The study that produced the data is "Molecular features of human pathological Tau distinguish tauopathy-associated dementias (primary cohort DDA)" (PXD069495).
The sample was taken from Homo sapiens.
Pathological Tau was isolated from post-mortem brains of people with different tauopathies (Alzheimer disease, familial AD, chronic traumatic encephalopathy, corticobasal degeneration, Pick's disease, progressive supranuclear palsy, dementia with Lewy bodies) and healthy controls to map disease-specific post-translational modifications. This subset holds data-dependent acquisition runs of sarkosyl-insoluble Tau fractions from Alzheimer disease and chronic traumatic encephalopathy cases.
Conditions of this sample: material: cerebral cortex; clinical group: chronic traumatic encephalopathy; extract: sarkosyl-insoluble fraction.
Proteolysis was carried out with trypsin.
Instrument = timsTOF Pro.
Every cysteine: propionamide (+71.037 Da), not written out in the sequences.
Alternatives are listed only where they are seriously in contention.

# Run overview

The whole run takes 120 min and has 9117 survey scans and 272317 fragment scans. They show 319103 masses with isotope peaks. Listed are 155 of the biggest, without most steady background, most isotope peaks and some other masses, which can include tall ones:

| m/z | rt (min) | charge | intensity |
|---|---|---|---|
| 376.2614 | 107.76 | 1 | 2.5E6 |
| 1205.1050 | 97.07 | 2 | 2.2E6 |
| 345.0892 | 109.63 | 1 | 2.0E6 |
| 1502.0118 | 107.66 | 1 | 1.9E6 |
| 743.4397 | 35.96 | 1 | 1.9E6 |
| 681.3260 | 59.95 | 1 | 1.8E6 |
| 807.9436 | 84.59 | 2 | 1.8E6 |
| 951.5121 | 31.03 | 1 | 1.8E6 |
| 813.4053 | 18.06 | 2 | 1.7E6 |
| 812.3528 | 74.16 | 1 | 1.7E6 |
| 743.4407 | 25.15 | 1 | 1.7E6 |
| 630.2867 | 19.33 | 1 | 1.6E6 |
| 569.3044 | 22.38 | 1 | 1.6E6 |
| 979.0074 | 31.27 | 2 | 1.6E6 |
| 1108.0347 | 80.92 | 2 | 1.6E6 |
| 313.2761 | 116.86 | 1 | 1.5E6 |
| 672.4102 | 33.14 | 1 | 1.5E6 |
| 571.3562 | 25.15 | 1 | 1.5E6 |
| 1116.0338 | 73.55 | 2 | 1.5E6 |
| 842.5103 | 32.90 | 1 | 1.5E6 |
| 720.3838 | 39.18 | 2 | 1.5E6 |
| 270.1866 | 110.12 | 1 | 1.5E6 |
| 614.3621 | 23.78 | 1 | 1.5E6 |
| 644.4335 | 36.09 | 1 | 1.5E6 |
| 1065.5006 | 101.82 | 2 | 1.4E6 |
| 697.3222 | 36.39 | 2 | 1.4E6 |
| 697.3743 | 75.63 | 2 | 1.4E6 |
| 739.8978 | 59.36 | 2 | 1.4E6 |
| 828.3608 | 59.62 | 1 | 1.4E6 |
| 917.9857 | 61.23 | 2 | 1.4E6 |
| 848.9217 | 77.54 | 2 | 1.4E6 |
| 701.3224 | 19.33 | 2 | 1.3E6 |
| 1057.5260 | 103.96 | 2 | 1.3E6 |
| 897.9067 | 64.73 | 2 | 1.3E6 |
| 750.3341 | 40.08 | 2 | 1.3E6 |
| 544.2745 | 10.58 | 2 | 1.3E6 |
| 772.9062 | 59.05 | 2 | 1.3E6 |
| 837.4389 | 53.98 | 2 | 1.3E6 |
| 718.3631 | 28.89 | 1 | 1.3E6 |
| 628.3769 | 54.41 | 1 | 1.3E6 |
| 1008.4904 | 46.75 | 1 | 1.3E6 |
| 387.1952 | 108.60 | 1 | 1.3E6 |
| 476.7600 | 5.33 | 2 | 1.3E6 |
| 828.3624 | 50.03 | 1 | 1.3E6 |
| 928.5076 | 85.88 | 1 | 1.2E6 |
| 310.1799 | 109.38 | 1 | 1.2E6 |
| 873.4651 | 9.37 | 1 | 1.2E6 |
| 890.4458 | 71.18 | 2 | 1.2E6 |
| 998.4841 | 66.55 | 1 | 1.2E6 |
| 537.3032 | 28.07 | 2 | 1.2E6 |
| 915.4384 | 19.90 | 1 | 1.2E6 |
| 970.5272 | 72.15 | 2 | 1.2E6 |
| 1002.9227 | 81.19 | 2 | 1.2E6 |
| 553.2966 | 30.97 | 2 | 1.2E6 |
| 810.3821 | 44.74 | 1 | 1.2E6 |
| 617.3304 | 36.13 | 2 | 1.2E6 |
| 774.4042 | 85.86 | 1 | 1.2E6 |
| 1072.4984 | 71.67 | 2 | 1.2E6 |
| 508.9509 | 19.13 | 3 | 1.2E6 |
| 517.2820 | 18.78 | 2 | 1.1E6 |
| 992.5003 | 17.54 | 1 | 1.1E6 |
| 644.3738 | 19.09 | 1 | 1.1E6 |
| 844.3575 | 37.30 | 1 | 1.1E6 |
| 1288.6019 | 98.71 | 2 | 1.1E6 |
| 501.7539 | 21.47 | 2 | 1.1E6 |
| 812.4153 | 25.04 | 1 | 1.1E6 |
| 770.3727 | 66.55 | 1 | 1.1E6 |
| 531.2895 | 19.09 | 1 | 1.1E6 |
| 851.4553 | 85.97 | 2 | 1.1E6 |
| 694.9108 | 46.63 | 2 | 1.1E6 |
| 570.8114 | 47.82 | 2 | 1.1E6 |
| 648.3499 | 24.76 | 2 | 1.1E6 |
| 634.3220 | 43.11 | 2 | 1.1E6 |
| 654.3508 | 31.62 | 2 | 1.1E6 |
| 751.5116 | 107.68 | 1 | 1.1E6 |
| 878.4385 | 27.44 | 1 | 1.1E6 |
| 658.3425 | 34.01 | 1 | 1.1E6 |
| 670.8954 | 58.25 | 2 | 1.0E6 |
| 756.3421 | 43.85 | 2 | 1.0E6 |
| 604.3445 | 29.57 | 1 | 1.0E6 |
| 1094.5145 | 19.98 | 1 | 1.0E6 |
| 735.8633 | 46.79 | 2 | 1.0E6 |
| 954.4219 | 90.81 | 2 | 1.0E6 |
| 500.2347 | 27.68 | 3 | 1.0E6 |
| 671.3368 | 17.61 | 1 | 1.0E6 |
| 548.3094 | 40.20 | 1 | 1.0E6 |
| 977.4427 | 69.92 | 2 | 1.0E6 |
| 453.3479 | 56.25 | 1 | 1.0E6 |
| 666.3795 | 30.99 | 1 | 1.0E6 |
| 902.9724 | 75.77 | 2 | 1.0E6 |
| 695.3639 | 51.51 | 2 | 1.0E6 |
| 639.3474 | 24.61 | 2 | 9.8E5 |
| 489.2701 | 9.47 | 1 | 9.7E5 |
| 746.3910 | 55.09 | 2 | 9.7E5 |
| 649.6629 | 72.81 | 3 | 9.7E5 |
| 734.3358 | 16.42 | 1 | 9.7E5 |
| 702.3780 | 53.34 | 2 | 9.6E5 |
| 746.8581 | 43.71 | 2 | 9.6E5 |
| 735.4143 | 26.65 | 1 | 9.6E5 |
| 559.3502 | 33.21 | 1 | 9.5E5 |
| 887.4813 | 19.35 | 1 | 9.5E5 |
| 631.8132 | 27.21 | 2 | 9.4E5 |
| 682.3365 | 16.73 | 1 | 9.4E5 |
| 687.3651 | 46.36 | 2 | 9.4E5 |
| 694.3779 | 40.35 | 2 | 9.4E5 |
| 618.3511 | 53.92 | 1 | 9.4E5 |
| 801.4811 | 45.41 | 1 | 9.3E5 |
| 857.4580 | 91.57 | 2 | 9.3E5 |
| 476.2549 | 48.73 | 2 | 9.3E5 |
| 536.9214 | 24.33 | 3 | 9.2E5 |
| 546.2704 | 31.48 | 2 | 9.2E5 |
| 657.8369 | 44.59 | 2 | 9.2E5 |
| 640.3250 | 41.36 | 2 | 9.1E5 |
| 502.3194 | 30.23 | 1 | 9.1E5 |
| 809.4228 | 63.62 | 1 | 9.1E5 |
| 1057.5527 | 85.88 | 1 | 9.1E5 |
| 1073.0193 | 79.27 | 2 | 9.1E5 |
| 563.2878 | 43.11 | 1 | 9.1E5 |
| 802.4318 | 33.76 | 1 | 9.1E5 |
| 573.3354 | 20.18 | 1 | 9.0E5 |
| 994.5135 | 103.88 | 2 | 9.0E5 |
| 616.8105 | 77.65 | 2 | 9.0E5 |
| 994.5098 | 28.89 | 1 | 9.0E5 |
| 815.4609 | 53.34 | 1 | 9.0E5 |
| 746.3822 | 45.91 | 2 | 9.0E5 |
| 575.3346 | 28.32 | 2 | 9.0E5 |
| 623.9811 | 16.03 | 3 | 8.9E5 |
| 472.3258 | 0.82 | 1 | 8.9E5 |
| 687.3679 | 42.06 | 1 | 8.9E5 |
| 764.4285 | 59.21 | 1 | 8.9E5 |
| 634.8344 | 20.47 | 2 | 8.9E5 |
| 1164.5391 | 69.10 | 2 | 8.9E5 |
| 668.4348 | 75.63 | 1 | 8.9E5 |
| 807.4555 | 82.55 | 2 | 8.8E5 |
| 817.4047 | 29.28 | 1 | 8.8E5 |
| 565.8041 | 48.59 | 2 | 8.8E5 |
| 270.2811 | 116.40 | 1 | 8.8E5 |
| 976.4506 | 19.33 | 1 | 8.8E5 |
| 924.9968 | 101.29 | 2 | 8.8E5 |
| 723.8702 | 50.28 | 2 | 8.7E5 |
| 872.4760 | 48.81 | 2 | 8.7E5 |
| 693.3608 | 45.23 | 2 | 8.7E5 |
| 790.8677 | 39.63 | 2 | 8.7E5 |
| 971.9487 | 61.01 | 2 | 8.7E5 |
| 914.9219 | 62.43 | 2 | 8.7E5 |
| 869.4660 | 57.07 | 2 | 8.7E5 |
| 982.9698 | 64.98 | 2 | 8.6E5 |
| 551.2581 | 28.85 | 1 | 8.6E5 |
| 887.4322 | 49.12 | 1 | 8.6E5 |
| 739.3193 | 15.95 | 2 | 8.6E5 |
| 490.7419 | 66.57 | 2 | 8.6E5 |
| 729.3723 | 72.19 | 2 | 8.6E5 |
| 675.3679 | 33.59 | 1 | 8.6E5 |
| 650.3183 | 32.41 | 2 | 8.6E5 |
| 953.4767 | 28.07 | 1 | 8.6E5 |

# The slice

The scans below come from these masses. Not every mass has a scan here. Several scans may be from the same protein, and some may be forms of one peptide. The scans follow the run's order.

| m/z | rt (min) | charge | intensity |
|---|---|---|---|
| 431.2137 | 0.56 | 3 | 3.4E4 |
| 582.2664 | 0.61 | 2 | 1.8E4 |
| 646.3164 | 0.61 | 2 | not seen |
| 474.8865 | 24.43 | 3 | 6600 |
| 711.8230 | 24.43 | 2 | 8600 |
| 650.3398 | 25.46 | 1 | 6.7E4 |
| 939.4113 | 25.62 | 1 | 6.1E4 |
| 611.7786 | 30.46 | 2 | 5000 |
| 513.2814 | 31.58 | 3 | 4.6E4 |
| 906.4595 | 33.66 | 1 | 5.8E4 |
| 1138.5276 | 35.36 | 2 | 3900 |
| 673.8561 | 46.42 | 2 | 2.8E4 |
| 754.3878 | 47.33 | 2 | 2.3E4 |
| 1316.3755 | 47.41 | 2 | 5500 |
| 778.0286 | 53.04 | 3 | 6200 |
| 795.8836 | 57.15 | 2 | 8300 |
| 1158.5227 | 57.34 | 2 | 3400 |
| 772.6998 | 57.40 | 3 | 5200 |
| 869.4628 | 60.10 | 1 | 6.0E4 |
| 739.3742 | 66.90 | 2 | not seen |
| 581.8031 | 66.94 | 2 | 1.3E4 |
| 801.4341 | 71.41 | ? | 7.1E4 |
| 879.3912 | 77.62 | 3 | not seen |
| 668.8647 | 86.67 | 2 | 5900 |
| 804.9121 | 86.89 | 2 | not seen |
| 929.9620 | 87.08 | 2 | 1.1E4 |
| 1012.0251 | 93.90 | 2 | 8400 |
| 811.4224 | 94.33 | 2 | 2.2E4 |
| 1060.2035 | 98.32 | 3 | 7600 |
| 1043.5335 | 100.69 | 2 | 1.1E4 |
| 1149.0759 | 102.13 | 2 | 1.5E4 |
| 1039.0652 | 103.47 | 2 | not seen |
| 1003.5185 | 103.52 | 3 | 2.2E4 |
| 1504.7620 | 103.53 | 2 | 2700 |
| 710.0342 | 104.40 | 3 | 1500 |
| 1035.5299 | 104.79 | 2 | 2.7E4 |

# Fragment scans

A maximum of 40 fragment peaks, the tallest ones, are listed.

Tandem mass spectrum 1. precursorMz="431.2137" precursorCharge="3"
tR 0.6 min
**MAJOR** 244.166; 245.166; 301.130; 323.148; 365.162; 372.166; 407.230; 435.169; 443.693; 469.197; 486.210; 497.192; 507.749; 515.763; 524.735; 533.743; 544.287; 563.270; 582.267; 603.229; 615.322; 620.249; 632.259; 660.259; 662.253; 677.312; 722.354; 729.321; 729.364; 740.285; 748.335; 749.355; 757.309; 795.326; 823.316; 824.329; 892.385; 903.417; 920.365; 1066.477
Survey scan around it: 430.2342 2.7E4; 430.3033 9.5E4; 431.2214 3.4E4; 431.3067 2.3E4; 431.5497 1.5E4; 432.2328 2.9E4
ID: KPYCNAHYPK
Estimated confidence: 0.99
Explained peaks: y2 at 244.166 | internal-NAH at 323.148 | internal-AHY at 372.166 | y3 at 407.230 | internal-PYC at 435.169 | y7-17^2 at 443.693 | internal-NAHY at 486.210 | internal-CNAH at 497.192 | b8^2 at 524.735 | y8^2 at 533.743 | y4 at 544.287 | b4 at 563.270 | y9^2 at 582.267 | y5 at 615.322 | internal-PYCNA at 620.249 | b5 at 677.312 | y6 at 729.364 | b6 at 748.335 | internal-PYCNAH at 757.309 | y7 at 903.417 | y8 at 1066.477

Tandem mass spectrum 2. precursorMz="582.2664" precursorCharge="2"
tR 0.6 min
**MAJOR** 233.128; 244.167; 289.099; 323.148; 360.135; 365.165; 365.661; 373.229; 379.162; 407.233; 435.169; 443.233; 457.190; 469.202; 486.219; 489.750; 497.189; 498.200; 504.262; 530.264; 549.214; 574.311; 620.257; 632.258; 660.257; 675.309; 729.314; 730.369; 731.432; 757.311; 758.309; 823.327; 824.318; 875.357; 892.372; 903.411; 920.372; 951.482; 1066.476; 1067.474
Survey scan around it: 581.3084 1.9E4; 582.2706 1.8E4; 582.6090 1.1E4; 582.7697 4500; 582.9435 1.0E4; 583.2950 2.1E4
Compared with scan 1, the neutral mass is about 128.10 Da lighter. Recurring here: that scan's y2, y3, y7 and y8. Shifted by that mass: that scan's b4 to 435.169 (b3 here), b5 to 549.214 (b4 here).
ID: PYCNAHYPK
Estimated confidence: 0.99
Explained peaks: a2 at 233.128 | y2 at 244.167 | internal-NAH at 323.148 | internal-CNA at 360.135 | b6^2 at 379.162 | y3 at 407.233 | b3 at 435.169 | b4 at 549.214 | b5 at 620.257 | a6 at 729.314 | b6 at 757.311 | y7 at 903.411 | b7 at 920.372 | y8 at 1066.476

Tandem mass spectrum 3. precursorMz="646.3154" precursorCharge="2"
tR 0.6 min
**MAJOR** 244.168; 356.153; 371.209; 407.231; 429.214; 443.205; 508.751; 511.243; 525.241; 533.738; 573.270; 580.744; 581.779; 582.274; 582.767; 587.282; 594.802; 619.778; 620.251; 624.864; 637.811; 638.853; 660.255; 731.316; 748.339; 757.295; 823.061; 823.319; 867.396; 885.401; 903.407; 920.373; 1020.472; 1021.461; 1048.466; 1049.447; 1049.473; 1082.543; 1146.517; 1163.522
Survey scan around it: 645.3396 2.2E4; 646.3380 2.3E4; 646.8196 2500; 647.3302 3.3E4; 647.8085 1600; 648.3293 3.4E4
The same neutral mass as scan 1, in a different charge state and at about the same time. Shared peaks include scan 1's b6, y2, y3, y7, y8^2 and y9^2.
ID: KPYCNAHYPK
Estimated confidence: 0.99
Explained peaks: y2 at 244.168 | b3-18 at 371.209 | y3 at 407.231 | b7^2 at 443.205 | y8^2 at 533.738 | b9^2 at 573.270 | y9^2 at 582.274 | internal-PYCNA at 620.251 | p-17^2 at 637.811 | b6-17 at 731.316 | b6 at 748.339 | b7-18 at 867.396 | b7 at 885.401 | y7 at 903.407 | a8 at 1020.472 | b8 at 1048.466 | y8-17 at 1049.447 | b8 iso1 at 1049.473 | y9-17 at 1146.517 | y9 at 1163.522

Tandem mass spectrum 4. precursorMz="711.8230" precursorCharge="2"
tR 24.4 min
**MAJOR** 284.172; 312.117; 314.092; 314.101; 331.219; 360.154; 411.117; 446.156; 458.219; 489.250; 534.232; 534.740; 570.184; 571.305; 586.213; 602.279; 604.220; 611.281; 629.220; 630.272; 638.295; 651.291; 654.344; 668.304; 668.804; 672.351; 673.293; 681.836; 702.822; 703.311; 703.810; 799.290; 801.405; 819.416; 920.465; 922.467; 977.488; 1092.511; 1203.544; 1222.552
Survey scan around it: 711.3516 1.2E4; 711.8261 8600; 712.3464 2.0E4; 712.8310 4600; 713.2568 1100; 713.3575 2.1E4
ID: SNEDGTFTICHK
Estimated confidence: 0.99
Explained peaks: y2 at 284.172 | b3-17 at 314.101 | b4 at 446.156 | y3 at 458.219 | y8^2 at 489.250 | y4 at 571.305 | b6-18 at 586.213 | y10-18^2 at 602.279 | b6 at 604.220 | y10^2 at 611.281 | y5-18 at 654.344 | y11^2 at 668.304 | y11^2 iso1 at 668.804 | y5 at 672.351 | p-18^2 at 702.822 | p-17^2 at 703.311 | p-17^2 iso1 at 703.810 | y6-18 at 801.405 | y6 at 819.416 | y7 at 920.465 | y8 at 977.488 | y9 at 1092.511 | y10-18 at 1203.544

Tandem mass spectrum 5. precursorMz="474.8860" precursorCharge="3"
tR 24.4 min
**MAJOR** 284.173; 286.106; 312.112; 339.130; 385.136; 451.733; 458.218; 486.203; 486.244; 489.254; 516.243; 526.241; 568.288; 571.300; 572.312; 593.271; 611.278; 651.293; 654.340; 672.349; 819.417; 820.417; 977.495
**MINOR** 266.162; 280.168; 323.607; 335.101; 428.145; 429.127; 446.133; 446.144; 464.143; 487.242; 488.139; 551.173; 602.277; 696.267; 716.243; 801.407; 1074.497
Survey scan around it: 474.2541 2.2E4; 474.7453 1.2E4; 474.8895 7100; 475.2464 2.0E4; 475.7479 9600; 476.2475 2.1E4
Same neutral mass as scan 4, at another charge and at about the same time. Shared peaks include scan 4's y2, y3, y4, y5, y6, y8, y8^2 and y10^2.
ID: SNEDGTFTICHK
Estimated confidence: 0.99
Explained peaks: y2-18 at 266.162 | y2 at 284.173 | internal-CH at 312.112 | b4-18 at 428.145 | b4-17 at 429.127 | b4 at 446.144 | y7-18^2 at 451.733 | y3 at 458.218 | y8^2 at 489.254 | internal-TICH at 526.241 | y4 at 571.300 | y10-18^2 at 602.277 | y10^2 at 611.278 | y5-18 at 654.340 | y5 at 672.349 | y6-18 at 801.407 | y6 at 819.417 | y8 at 977.495 | y9-18 at 1074.497

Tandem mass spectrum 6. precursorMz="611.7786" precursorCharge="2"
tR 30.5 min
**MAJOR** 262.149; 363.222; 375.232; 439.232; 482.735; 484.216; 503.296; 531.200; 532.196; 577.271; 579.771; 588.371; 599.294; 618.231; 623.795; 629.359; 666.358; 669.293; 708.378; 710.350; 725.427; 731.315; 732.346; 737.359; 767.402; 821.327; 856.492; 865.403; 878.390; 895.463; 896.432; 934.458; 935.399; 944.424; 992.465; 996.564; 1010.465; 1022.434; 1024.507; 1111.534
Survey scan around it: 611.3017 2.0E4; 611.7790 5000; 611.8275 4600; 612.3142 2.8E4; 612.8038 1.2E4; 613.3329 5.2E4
ID: VTSGFISGCSGH
Estimated confidence: 0.99
Explained peaks: y5 at 531.200 | y6 at 618.231 | y7 at 731.315 | y8 at 878.390 | y9 at 935.399 | b10-18 at 992.465 | b10 at 1010.465 | y10 at 1022.434

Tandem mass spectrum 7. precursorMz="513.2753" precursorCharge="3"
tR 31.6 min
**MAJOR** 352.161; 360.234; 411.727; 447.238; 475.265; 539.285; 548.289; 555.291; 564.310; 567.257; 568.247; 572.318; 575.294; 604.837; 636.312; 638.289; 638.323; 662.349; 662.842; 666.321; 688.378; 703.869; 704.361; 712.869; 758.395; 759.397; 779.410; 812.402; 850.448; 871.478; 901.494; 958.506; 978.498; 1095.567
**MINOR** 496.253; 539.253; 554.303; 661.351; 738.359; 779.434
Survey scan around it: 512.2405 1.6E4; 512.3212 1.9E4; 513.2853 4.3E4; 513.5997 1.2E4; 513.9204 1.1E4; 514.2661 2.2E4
ID: LTDIHGNVLQYHK
Estimated confidence: 0.99
Explained peaks: y3 at 447.238 | y9^2 at 548.289 | y4 at 575.294 | y10^2 at 604.837 | y11^2 at 662.349 | y5 at 688.378 | y12-18^2 at 703.869 | y12-17^2 at 704.361 | y12^2 at 712.869 | b8 at 850.448 | y7 at 901.494 | y8 at 958.506 | y9 at 1095.567
Apparently also in the isolation window: SQVDHVIWPDGKR (3+), giving y3 at 360.234 | y4 at 475.265 | b5 at 567.257 | y5 at 572.318 | b6 at 666.321 | y6 at 758.395 | b7 at 779.410 | y7 at 871.478

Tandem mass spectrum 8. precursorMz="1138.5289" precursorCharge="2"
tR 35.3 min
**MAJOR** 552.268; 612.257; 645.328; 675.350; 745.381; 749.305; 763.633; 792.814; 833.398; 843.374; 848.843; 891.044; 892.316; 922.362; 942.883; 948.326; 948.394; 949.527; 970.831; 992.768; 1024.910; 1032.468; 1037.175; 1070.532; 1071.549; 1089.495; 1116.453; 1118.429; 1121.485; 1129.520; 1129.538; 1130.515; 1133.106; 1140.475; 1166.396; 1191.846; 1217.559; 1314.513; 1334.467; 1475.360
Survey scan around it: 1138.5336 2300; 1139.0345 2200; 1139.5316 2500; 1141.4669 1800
ID: VDNAPDQQNSHPDLAQEEIR
Estimated confidence: 0.60
Explained peaks: b6 at 612.257 | y6 at 745.381 | y9 at 1070.532 | p-18^2 at 1129.520

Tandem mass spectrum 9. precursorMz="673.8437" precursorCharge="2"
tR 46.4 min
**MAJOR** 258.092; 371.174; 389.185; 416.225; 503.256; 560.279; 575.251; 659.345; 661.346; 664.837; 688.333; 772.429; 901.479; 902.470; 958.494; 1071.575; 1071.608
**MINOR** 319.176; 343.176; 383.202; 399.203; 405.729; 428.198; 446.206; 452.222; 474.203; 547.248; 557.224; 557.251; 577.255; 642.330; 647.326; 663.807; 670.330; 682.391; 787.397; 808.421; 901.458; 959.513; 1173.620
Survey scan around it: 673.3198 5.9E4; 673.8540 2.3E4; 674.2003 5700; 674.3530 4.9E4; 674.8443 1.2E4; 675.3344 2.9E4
ID: CTLGEIVGSPGSR
Estimated confidence: 0.99
Explained peaks: b2-18 at 258.092 | y3 at 319.176 | b3-18 at 371.174 | b3 at 389.185 | y4 at 416.225 | b4-18 at 428.198 | b4 at 446.206 | y5 at 503.256 | y6 at 560.279 | b5 at 575.251 | y7 at 659.345 | p-18^2 at 664.837 | b6 at 688.333 | y8 at 772.429 | b7 at 787.397 | y9 at 901.479 | y10 at 958.494 | y11 at 1071.575

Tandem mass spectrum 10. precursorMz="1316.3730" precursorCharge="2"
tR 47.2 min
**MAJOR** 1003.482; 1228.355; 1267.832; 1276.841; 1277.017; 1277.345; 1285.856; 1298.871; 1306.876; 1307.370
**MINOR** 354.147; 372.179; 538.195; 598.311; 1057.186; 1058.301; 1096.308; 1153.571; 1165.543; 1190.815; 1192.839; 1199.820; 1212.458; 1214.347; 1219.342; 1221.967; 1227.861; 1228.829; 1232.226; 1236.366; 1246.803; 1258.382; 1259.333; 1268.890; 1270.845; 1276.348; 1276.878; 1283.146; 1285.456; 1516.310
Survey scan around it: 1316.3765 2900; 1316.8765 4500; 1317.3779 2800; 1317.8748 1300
ID: unknown

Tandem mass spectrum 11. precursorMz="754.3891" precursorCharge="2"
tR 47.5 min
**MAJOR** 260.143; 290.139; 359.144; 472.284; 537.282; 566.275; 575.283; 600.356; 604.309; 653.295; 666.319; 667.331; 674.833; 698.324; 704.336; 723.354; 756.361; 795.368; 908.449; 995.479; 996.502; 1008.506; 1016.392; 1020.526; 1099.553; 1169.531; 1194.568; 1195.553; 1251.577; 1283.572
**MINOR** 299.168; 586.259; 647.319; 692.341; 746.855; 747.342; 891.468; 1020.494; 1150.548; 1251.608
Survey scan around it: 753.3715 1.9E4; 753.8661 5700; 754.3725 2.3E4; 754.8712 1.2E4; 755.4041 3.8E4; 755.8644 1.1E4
ID: TVLCEQYQPSLR
Estimated confidence: 0.85
Explained peaks: y4 at 472.284 | y5 at 600.356 | y7 at 891.468 | y8 at 1020.526 | y9 at 1194.568

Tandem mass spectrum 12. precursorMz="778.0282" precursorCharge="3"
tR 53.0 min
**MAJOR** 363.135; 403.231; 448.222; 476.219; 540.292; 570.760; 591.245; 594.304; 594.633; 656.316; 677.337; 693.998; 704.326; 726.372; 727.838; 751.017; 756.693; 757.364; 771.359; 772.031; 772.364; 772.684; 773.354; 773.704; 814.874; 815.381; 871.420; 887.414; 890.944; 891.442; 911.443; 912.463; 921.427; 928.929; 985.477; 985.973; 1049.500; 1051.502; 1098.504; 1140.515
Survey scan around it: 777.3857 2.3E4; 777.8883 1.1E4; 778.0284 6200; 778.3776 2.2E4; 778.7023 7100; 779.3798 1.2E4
ID: M[Oxidation]SQIDISSGSGLNDGQWHEVR
Estimated confidence: 0.99
Explained peaks: b3 at 363.135 | y3 at 403.231 | a4 at 448.222 | b4 at 476.219 | y4 at 540.292 | y9^2 at 570.760 | b5 at 591.245 | b6 at 704.326 | y5 at 726.372 | y13^2 at 727.838 | p-64^3 at 756.693 | y14^2 at 771.359 | p-18^3 at 772.031 | p-17^3 at 772.364 | b7-18 at 773.354 | y15^2 at 814.874 | y15^2 iso1 at 815.381 | y16^2 at 871.420 | y7 at 911.443 | y17^2 at 928.929 | y18^2 at 985.477 | y18^2 iso1 at 985.973 | y19^2 at 1049.500 | y9 at 1140.515

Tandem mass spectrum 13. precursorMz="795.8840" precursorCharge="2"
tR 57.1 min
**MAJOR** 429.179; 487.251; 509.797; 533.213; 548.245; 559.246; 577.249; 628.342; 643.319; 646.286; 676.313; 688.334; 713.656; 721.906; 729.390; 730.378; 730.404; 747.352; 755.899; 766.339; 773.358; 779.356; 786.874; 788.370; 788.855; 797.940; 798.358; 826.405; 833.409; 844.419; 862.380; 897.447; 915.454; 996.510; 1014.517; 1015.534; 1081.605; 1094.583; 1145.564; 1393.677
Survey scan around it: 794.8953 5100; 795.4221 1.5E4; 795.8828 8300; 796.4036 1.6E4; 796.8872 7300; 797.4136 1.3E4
ID: QS[Dehydrated]FTMVADTPENLR
Estimated confidence: 0.60
Could also be: QSFT[Dehydrated]MVADTPENLR 0.30
Positional isomers that this scan does not fully resolve.
Explained peaks under the best match: b4-17 at 429.179 | b5 at 577.249 | y5 at 628.342 | b6 at 676.313 | y12-18^2 at 688.334 | y6 at 729.390 | b7 at 747.352 | p-18^2 at 786.874 | y7-18 at 826.405 | y7 at 844.419 | b8 at 862.380 | y8-18 at 897.447 | y8 at 915.454 | y9-18 at 996.510 | y9 at 1014.517 | y10 at 1145.564 | y12 at 1393.677

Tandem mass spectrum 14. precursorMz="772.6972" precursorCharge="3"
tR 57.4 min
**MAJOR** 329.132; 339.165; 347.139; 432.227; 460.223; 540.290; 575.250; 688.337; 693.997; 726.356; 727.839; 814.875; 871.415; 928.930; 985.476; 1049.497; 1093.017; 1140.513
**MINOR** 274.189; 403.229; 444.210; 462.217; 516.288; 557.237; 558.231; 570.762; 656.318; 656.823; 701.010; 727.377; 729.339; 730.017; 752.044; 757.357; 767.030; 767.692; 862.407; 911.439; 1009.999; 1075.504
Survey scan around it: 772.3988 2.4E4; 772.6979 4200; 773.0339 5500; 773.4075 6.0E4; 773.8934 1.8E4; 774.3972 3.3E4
Relative to scan 12, the neutral mass is about 15.99 Da lighter. Recurring here: that scan's y9, y9^2, y13^2, y15^2, y16^2, y17^2, y18^2 and y19^2. Moved by the same mass: that scan's b3 to 347.139, b4 to 460.223, b5 to 575.250, b6 to 688.337.
ID: MSQIDISSGSGLNDGQWHEVR
Estimated confidence: 0.99
Explained peaks: y2 at 274.189 | b3-18 at 329.132 | b3 at 347.139 | y3 at 403.229 | a4 at 432.227 | internal-SQID at 444.210 | b4 at 460.223 | y4 at 540.290 | b5-18 at 557.237 | b5-17 at 558.231 | y9^2 at 570.762 | b5 at 575.250 | b6 at 688.337 | y5 at 726.356 | y13^2 at 727.839 | b7-18 at 757.357 | p-17^3 at 767.030 | y15^2 at 814.875 | b8 at 862.407 | y16^2 at 871.415 | y7 at 911.439 | y17^2 at 928.930 | y18^2 at 985.476 | y19^2 at 1049.497 | y20^2 at 1093.017 | y9 at 1140.513

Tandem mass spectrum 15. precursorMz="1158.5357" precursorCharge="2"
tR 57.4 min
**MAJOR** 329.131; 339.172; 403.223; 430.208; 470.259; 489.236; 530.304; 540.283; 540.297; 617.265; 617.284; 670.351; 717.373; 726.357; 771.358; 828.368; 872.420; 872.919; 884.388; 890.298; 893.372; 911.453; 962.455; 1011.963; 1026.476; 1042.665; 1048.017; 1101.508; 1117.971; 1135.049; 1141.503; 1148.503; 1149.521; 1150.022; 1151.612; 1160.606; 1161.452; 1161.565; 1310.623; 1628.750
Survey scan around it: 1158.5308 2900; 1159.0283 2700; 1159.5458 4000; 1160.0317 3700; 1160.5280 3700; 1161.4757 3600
The same neutral mass as scan 14, in a different charge state and at about the same time. The peaks in common include that scan's y3, y4, y5 and y7.
ID: MSQIDISSGSGLNDGQWHEVR
Estimated confidence: 0.90
Explained peaks: b3-18 at 329.131 | y3 at 403.223 | internal-QIDI at 470.259 | y4 at 540.283 | y5 at 726.357 | y14^2 at 771.358 | y7 at 911.453 | y8 at 1026.476 | p-18^2 at 1149.521 | p-17^2 at 1150.022 | y11 at 1310.623 | y15 at 1628.750

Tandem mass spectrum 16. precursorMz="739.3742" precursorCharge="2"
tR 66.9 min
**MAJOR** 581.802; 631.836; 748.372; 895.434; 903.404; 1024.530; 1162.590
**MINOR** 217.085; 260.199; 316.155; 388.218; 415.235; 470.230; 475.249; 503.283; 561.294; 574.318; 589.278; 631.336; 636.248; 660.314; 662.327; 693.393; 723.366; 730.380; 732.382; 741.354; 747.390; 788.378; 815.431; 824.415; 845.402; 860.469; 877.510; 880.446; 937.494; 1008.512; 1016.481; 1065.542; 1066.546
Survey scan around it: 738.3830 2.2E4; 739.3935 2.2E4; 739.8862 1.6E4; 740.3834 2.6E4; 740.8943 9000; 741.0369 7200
ID: SEVPGIFCAGADLK
Estimated confidence: 0.99
Explained peaks: b2 at 217.085 | y2 at 260.199 | b3 at 316.155 | internal-PGIF at 415.235 | b5 at 470.230 | y5 at 503.283 | y6 at 574.318 | y11^2 at 581.802 | internal-PGIFC at 589.278 | y12^2 at 631.336 | y12^2 iso1 at 631.836 | b7 at 730.380 | y7 at 748.372 | y8 at 895.434 | y9 at 1008.512 | y10 at 1065.542 | y10 iso1 at 1066.546 | y11 at 1162.590

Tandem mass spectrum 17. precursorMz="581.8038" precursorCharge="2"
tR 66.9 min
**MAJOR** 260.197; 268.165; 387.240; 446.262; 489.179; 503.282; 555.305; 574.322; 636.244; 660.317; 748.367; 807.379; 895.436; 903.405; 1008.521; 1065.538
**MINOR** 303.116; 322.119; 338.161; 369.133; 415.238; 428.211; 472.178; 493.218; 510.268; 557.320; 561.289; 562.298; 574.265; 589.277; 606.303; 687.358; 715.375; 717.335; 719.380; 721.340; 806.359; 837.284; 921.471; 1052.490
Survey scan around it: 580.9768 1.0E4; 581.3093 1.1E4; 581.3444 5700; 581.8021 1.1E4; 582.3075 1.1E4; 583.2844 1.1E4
Compared with scan 16, this peptide measures about 315.14 Da lighter. Recurring here: scan 16's y2, y5, y6, y7, y8, y9 and y10. Moved by the same mass: scan 16's b7 to 415.238 (b4 here).
ID: PGIFCAGADLK
Estimated confidence: 0.99
Explained peaks: y2 at 260.197 | b3 at 268.165 | a4 at 387.240 | b4 at 415.238 | y4 at 446.262 | y5 at 503.282 | a5 at 561.289 | y6 at 574.322 | b5 at 589.277 | b6 at 660.317 | b7 at 717.335 | y7 at 748.367 | y8 at 895.436 | b9 at 903.405 | y9 at 1008.521 | y10 at 1065.538

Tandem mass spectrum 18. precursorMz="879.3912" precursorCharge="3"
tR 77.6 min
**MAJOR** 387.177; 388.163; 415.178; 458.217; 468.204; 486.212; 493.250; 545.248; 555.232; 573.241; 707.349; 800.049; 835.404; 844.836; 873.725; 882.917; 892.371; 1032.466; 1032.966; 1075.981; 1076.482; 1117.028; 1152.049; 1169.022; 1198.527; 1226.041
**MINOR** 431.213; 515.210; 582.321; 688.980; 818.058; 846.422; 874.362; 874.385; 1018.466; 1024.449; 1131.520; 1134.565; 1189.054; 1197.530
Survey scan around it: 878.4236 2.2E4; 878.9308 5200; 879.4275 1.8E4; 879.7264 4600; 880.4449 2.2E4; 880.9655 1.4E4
ID: GGAGGWSPSDSDHYQWLQVDFGNR
Estimated confidence: 0.90
Explained peaks: internal-GGWS at 388.163 | a6 at 458.217 | b6-18 at 468.204 | b6 at 486.212 | y4 at 493.250 | a7 at 545.248 | b7-18 at 555.232 | b7 at 573.241 | y6 at 707.349 | y7 at 835.404 | b16^2 at 844.836 | p-17^3 at 873.725 | y14-17^2 at 874.385 | y14^2 at 882.917 | b17-18^2 at 892.371 | y17^2 at 1032.466 | y17^2 iso1 at 1032.966 | y18^2 at 1075.981 | y18^2 iso1 at 1076.482 | y9 at 1134.565 | y19^2 at 1169.022 | y20^2 at 1197.530 | y21^2 at 1226.041

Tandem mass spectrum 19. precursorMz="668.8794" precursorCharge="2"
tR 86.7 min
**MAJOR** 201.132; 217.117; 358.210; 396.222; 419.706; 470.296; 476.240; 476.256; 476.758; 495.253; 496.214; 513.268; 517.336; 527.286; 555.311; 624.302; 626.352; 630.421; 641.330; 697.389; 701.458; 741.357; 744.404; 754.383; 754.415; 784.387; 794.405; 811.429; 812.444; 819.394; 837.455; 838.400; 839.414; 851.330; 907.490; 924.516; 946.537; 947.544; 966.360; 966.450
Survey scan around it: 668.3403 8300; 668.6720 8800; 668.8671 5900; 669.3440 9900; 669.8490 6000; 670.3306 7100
ID: AVINDIANLPVPT
Estimated confidence: 0.99
Explained peaks: y2 at 217.117 | internal-ANLP at 396.222 | b5-18 at 495.253 | b5 at 513.268 | b6 at 626.352 | b7 at 697.389 | b8-17 at 794.405 | b8 at 811.429 | b9-17 at 907.490 | b9 at 924.516

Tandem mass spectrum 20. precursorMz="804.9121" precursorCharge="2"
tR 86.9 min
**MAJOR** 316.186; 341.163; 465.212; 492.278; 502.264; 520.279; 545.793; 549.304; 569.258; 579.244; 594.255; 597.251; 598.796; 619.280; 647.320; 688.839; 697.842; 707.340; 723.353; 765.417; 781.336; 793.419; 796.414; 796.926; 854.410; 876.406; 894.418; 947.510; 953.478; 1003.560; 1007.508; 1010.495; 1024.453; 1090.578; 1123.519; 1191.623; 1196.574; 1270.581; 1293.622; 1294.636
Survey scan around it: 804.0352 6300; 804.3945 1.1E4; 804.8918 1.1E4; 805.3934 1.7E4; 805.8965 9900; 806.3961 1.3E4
ID: TLTPWGVFLENM[Oxidation]GK
Estimated confidence: 0.99
Explained peaks: b3 at 316.186 | internal-PWG at 341.163 | y4 at 465.212 | y5 at 594.255 | y10^2 at 598.796 | y11^2 at 647.320 | y12-18^2 at 688.839 | y12^2 at 697.842 | y6 at 707.340 | y7 at 854.410 | y8 at 953.478 | y9 at 1010.495 | y10 at 1196.574 | y11 at 1293.622 | y11 iso1 at 1294.636
Apparently also in the isolation window: TGLFTPDLAFEATVK (2+), giving b5 at 520.279 | y7 at 765.417 | y10 at 1090.578 | y11 at 1191.623

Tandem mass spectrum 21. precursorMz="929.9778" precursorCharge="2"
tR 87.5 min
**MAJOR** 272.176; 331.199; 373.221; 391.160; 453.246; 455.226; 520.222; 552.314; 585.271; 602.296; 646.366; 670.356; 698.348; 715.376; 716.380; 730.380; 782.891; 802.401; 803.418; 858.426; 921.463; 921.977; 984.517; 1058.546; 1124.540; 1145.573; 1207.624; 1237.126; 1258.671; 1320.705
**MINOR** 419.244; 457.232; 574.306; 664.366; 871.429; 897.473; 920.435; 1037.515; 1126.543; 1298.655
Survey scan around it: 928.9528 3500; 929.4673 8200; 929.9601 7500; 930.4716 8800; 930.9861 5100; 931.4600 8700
ID: no peptide assigned

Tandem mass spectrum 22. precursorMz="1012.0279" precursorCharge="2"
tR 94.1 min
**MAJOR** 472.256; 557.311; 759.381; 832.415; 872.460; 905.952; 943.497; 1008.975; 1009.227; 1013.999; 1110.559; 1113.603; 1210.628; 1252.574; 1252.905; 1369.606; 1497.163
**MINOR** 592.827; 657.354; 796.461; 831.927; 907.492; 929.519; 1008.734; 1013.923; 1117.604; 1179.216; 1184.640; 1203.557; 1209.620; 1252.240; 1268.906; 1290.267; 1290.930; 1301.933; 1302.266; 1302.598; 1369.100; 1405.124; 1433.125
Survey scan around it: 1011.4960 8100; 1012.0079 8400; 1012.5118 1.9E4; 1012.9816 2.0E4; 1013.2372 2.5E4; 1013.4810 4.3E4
ID: unidentified

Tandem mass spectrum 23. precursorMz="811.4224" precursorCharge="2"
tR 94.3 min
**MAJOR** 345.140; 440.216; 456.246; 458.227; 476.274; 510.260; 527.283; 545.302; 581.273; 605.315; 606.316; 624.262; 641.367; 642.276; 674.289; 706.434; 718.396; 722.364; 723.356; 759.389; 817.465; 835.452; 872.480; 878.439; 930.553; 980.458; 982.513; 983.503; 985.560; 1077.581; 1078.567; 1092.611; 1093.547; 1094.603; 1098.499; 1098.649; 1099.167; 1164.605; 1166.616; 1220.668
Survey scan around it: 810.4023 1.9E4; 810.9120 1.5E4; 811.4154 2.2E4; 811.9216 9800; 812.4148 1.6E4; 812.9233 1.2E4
ID: SAADLSM[Oxidation]LVLESLEK
Estimated confidence: 0.99
Explained peaks: b4 at 345.140 | b5-18 at 440.216 | b5 at 458.227 | y4 at 476.274 | y5 at 605.315 | b7-18 at 674.289 | y6 at 718.396 | y14-17^2 at 759.389 | y7 at 817.465 | y8 at 930.553 | y9 at 1077.581 | y10 at 1164.605

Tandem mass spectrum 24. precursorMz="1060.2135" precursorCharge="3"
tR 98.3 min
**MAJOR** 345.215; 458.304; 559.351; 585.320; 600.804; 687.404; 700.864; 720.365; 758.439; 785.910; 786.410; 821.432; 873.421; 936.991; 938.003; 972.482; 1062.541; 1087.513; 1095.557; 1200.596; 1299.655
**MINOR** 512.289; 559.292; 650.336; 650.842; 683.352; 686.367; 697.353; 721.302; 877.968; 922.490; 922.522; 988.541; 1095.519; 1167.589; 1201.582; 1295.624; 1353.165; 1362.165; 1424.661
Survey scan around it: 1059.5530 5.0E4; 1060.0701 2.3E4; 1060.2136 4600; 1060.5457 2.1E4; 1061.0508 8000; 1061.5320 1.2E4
ID: LAINQGM[Oxidation]EVDLVTGLAIEEACYAQTIPTK
Estimated confidence: 0.90
Explained peaks: y3 at 345.215 | y4 at 458.304 | y5 at 559.351 | y6 at 687.404 | y7 at 758.439 | b8 at 873.421 | b9 at 972.482 | b10 at 1087.513 | y9 at 1095.557 | b11 at 1200.596 | y11 at 1295.624 | b12 at 1299.655 | y12 at 1424.661

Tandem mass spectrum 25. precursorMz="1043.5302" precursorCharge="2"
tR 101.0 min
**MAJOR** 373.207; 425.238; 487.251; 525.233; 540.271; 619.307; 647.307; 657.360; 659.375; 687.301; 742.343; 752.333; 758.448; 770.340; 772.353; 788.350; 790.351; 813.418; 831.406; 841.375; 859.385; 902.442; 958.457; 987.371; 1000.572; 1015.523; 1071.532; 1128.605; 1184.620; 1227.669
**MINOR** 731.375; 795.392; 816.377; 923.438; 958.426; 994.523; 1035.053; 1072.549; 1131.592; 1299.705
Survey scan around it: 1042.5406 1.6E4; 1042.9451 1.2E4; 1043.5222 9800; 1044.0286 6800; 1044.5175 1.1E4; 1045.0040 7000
ID: [Gln->pyro-Glu]-QSILDM[Oxidation]TAVLLACGINPEK
Estimated confidence: 0.99
Explained peaks: y3 at 373.207 | b4 at 425.238 | y4 at 487.251 | b5 at 540.271 | y6 at 657.360 | b6 at 687.301 | b7-18 at 770.340 | b7 at 788.350 | b8-64 at 795.392 | y7 at 831.406 | b8-18 at 841.375 | b8 at 859.385 | y8 at 902.442 | b9 at 958.457 | y9 at 1015.523 | b10 at 1071.532 | y10 at 1128.605 | b11 at 1184.620 | y11 at 1227.669

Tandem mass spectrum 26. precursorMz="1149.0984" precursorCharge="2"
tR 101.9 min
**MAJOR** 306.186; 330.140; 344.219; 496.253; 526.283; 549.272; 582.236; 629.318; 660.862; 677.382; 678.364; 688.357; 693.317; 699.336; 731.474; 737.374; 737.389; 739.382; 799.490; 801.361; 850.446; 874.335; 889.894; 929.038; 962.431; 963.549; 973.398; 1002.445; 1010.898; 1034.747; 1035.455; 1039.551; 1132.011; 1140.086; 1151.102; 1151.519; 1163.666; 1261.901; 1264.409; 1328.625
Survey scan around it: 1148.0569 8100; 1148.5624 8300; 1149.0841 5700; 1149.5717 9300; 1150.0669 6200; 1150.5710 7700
ID: EYTEGLLDNVTVLIGIAYEGK
Estimated confidence: 0.90
Explained peaks: y5-18 at 549.272 | b6 at 693.317 | y7 at 737.389 | y9 at 963.549 | b9 at 1035.455 | p-18^2 at 1140.086 | y11 at 1163.666

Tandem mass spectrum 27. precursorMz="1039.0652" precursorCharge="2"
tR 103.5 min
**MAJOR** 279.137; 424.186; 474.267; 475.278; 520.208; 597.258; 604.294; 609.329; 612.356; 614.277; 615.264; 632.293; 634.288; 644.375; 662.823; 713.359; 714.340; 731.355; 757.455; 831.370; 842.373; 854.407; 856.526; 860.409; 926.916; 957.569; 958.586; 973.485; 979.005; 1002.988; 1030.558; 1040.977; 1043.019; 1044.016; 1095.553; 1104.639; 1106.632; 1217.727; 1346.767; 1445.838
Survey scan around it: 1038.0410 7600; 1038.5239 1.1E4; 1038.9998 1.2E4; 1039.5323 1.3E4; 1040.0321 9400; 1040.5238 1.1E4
ID: TTSNDIVEIFTVLGIEAVR
Estimated confidence: 0.99
Explained peaks: y4 at 474.267 | a6 at 604.294 | b6-18 at 614.277 | b6-17 at 615.264 | b6 at 632.293 | y6 at 644.375 | b7-18 at 713.359 | b7-17 at 714.340 | b7 at 731.355 | y7 at 757.455 | y8 at 856.526 | b8 at 860.409 | y9 at 957.569 | b9 at 973.485 | p-17^2 at 1030.558 | y10 at 1104.639 | y11 at 1217.727 | y12 at 1346.767 | y13 at 1445.838

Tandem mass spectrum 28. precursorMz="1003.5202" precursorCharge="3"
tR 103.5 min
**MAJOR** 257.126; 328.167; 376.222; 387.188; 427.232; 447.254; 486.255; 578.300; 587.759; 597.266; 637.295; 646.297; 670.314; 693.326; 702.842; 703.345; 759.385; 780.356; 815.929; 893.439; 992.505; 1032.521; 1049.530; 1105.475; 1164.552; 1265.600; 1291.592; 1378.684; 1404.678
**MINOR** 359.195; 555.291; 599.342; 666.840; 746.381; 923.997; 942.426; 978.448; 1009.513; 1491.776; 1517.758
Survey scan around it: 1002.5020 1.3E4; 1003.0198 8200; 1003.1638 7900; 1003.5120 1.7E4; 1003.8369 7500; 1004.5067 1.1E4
ID: NAAAVQDGSQYSVLLIITDGVISDMAQTK
Estimated confidence: 0.99
Explained peaks: b3 at 257.126 | b4 at 328.167 | y3-17 at 359.195 | y3 at 376.222 | internal-ITDG at 387.188 | b5 at 427.232 | y4 at 447.254 | b6 at 555.291 | y5 at 578.300 | b7 at 670.314 | y6 at 693.326 | y14^2 at 746.381 | y7 at 780.356 | y8 at 893.439 | b10 at 942.426 | y9 at 992.505 | y10-17 at 1032.521 | y10 at 1049.530 | b11 at 1105.475 | y11 at 1164.552 | y12 at 1265.600 | b13 at 1291.592 | y13 at 1378.684 | b14 at 1404.678 | y14 at 1491.776 | b15 at 1517.758

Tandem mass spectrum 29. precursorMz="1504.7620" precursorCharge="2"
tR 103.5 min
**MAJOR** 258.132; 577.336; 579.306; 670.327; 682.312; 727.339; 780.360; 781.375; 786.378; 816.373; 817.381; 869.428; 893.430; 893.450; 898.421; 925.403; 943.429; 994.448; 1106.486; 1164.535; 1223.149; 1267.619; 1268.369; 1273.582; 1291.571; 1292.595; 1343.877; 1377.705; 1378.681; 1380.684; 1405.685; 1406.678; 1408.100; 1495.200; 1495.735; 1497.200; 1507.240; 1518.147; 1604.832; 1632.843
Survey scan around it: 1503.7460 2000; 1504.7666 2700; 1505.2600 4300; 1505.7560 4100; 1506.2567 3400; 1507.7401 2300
The same neutral mass as scan 28, in a different charge state and at about the same time. The peaks in common include scan 28's b7, b13, y7, y8, y11 and y13.
ID: NAAAVQDGSQYSVLLIITDGVISDMAQTK
Estimated confidence: 0.90
Explained peaks: b7 at 670.327 | b8 at 727.339 | y7 at 780.360 | y8 at 893.430 | b10-17 at 925.403 | y11 at 1164.535 | b13-18 at 1273.582 | b13 at 1291.571 | y13 at 1378.681 | p-18^2 at 1495.735 | y15 at 1604.832

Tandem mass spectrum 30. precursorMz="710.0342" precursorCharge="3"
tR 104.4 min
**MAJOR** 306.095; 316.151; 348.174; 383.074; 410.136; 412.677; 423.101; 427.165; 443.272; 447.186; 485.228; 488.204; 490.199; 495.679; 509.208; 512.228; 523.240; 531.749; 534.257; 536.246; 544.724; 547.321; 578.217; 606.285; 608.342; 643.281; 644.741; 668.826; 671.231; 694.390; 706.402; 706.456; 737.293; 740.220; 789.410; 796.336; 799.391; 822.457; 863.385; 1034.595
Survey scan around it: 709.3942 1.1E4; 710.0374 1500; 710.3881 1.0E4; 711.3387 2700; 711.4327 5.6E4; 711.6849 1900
ID: SEVDM[Oxidation]FVAQAVLQFLCLK
Estimated confidence: 0.90
Explained peaks: b3 at 316.151 | y4 at 547.321 | b5 at 578.217 | y5 at 694.390 | y6 at 822.457 | y8 at 1034.595

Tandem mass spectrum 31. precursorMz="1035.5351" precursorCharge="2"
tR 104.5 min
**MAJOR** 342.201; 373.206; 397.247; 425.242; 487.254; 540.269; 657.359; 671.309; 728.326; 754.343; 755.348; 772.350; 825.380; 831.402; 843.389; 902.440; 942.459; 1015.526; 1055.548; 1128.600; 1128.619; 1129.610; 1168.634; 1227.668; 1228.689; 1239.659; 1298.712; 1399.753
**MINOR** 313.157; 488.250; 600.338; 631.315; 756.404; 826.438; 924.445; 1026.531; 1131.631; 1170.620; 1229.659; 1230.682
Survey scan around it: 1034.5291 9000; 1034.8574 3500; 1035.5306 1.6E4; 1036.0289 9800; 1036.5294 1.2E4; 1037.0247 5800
Compared with scan 25, this peptide measures about 15.99 Da lighter. The peaks in common include that scan's y3, y4, y6, y7, y8, y9, y10 and y11. Moved by the same mass: scan 25's b6 to 671.309, b7 to 772.350, b8 to 843.389, b9 to 942.459, b10 to 1055.548.
ID: [Gln->pyro-Glu]-QSILDMTAVLLACGINPEK
Estimated confidence: 0.99
Explained peaks: internal-ILD at 342.201 | y3 at 373.206 | a4 at 397.247 | b4 at 425.242 | y4 at 487.254 | b5 at 540.269 | y5 at 600.338 | y6 at 657.359 | b6 at 671.309 | b7-18 at 754.343 | b7 at 772.350 | b8-18 at 825.380 | y7 at 831.402 | b8 at 843.389 | y8 at 902.440 | b9-18 at 924.445 | b9 at 942.459 | y9 at 1015.526 | p-18^2 at 1026.531 | b10 at 1055.548 | y10 at 1128.600 | b11 at 1168.634 | y11 at 1227.668 | b12 at 1239.659 | y12 at 1298.712 | y13 at 1399.753

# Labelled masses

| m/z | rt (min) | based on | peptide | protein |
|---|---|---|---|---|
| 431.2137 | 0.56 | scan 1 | KPYCNAHYPK | LASP1 (or a close relative) |
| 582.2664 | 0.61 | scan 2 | PYCNAHYPK | LASP1 (or a close relative) |
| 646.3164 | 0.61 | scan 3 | KPYCNAHYPK | LASP1 (or a close relative) |
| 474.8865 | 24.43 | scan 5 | SNEDGTFTICHK | CPNE5 (or a close relative) |
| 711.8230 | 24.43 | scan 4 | SNEDGTFTICHK | CPNE5 (or a close relative) |
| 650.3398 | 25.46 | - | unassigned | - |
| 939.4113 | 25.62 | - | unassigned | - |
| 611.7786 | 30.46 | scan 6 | VTSGFISGCSGH | CNTNAP2 |
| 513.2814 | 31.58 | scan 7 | LTDIHGNVLQYHK | BPNT1 |
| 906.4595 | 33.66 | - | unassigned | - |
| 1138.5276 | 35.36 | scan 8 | VDNAPDQQNSHPDLAQEEIR (uncertain) | CNTNAP2, if the peptide is right |
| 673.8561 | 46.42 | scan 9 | CTLGEIVGSPGSR | CPNE5 |
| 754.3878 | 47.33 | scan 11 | TVLCEQYQPSLR | GET4 |
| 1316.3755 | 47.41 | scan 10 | unassigned | - |
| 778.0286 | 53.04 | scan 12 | M[Oxidation]SQIDISSGSGLNDGQWHEVR | CNTNAP2 |
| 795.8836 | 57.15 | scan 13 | QS[Dehydrated]FTMVADTPENLR (site uncertain) | LASP1 |
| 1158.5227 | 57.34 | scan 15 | MSQIDISSGSGLNDGQWHEVR | CNTNAP2 |
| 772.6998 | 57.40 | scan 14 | MSQIDISSGSGLNDGQWHEVR | CNTNAP2 |
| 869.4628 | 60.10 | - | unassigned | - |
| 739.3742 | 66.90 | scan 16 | SEVPGIFCAGADLK | AUH |
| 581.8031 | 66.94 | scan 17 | PGIFCAGADLK | AUH |
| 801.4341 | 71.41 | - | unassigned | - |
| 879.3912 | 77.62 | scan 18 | GGAGGWSPSDSDHYQWLQVDFGNR | CNTNAP2 |
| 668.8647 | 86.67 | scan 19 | AVINDIANLPVPT | AUH |
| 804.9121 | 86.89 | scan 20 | TLTPWGVFLENM[Oxidation]GK | CNTNAP2 |
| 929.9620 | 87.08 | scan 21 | unassigned | - |
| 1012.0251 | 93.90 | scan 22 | unassigned | - |
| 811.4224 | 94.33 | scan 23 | SAADLSM[Oxidation]LVLESLEK | GET4 |
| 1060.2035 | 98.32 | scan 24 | LAINQGM[Oxidation]EVDLVTGLAIEEACYAQTIPTK | AUH |
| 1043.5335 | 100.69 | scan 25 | [Gln->pyro-Glu]-QSILDM[Oxidation]TAVLLACGINPEK | WARS2 |
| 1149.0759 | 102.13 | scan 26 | EYTEGLLDNVTVLIGIAYEGK | BPNT1 |
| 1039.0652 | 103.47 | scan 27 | TTSNDIVEIFTVLGIEAVR | POLR2A |
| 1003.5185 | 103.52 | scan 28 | NAAAVQDGSQYSVLLIITDGVISDMAQTK | CPNE5 |
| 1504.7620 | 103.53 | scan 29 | NAAAVQDGSQYSVLLIITDGVISDMAQTK | CPNE5 |
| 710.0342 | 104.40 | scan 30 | SEVDM[Oxidation]FVAQAVLQFLCLK | GET4 |
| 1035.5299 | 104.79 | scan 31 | [Gln->pyro-Glu]-QSILDMTAVLLACGINPEK | WARS2 |

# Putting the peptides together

- Scans 1, 2, 3 and 13: 3 peptides of LIM and SH3 domain protein 1 (LASP1, Q14847). These scans cover residues 50-73 of its 261 residues. 2 of the peptides could also come from a close relative.
- Scans 4, 5, 9, 28 and 29: 3 peptides of Copine-5 (CPNE5, Q9HCH3). These scans cover residues 117-129, 206-217 and 444-472 of its 593 residues. 1 of the peptides could also come from a close relative.
- Scans 6, 12, 14, 15, 18 and 20: 4 peptides of Contactin-associated protein-like 2 (CNTNAP2, Q9UHC6). These scans cover residues 69-92, 442-462, 829-842 and 955-966 of its 1331 residues. Scan 8 may belong here too.
- Scans 7 and 26: 2 peptides of 3'(2'),5'-bisphosphate nucleotidase 1 (BPNT1, O95861). These scans cover residues 124-144 and 262-274 of its 308 residues.
- Scans 11, 23 and 30: 3 peptides of Golgi to ER traffic protein 4 homolog (GET4, Q7L5D6). These scans cover residues 81-95, 190-207 and 256-267 of its 327 residues.
- Scans 16, 17, 19 and 24: 4 peptides of Methylglutaconyl-CoA hydratase, mitochondrial (AUH, Q13825). These scans cover residues 131-144, 163-175 and 291-319 of its 339 residues.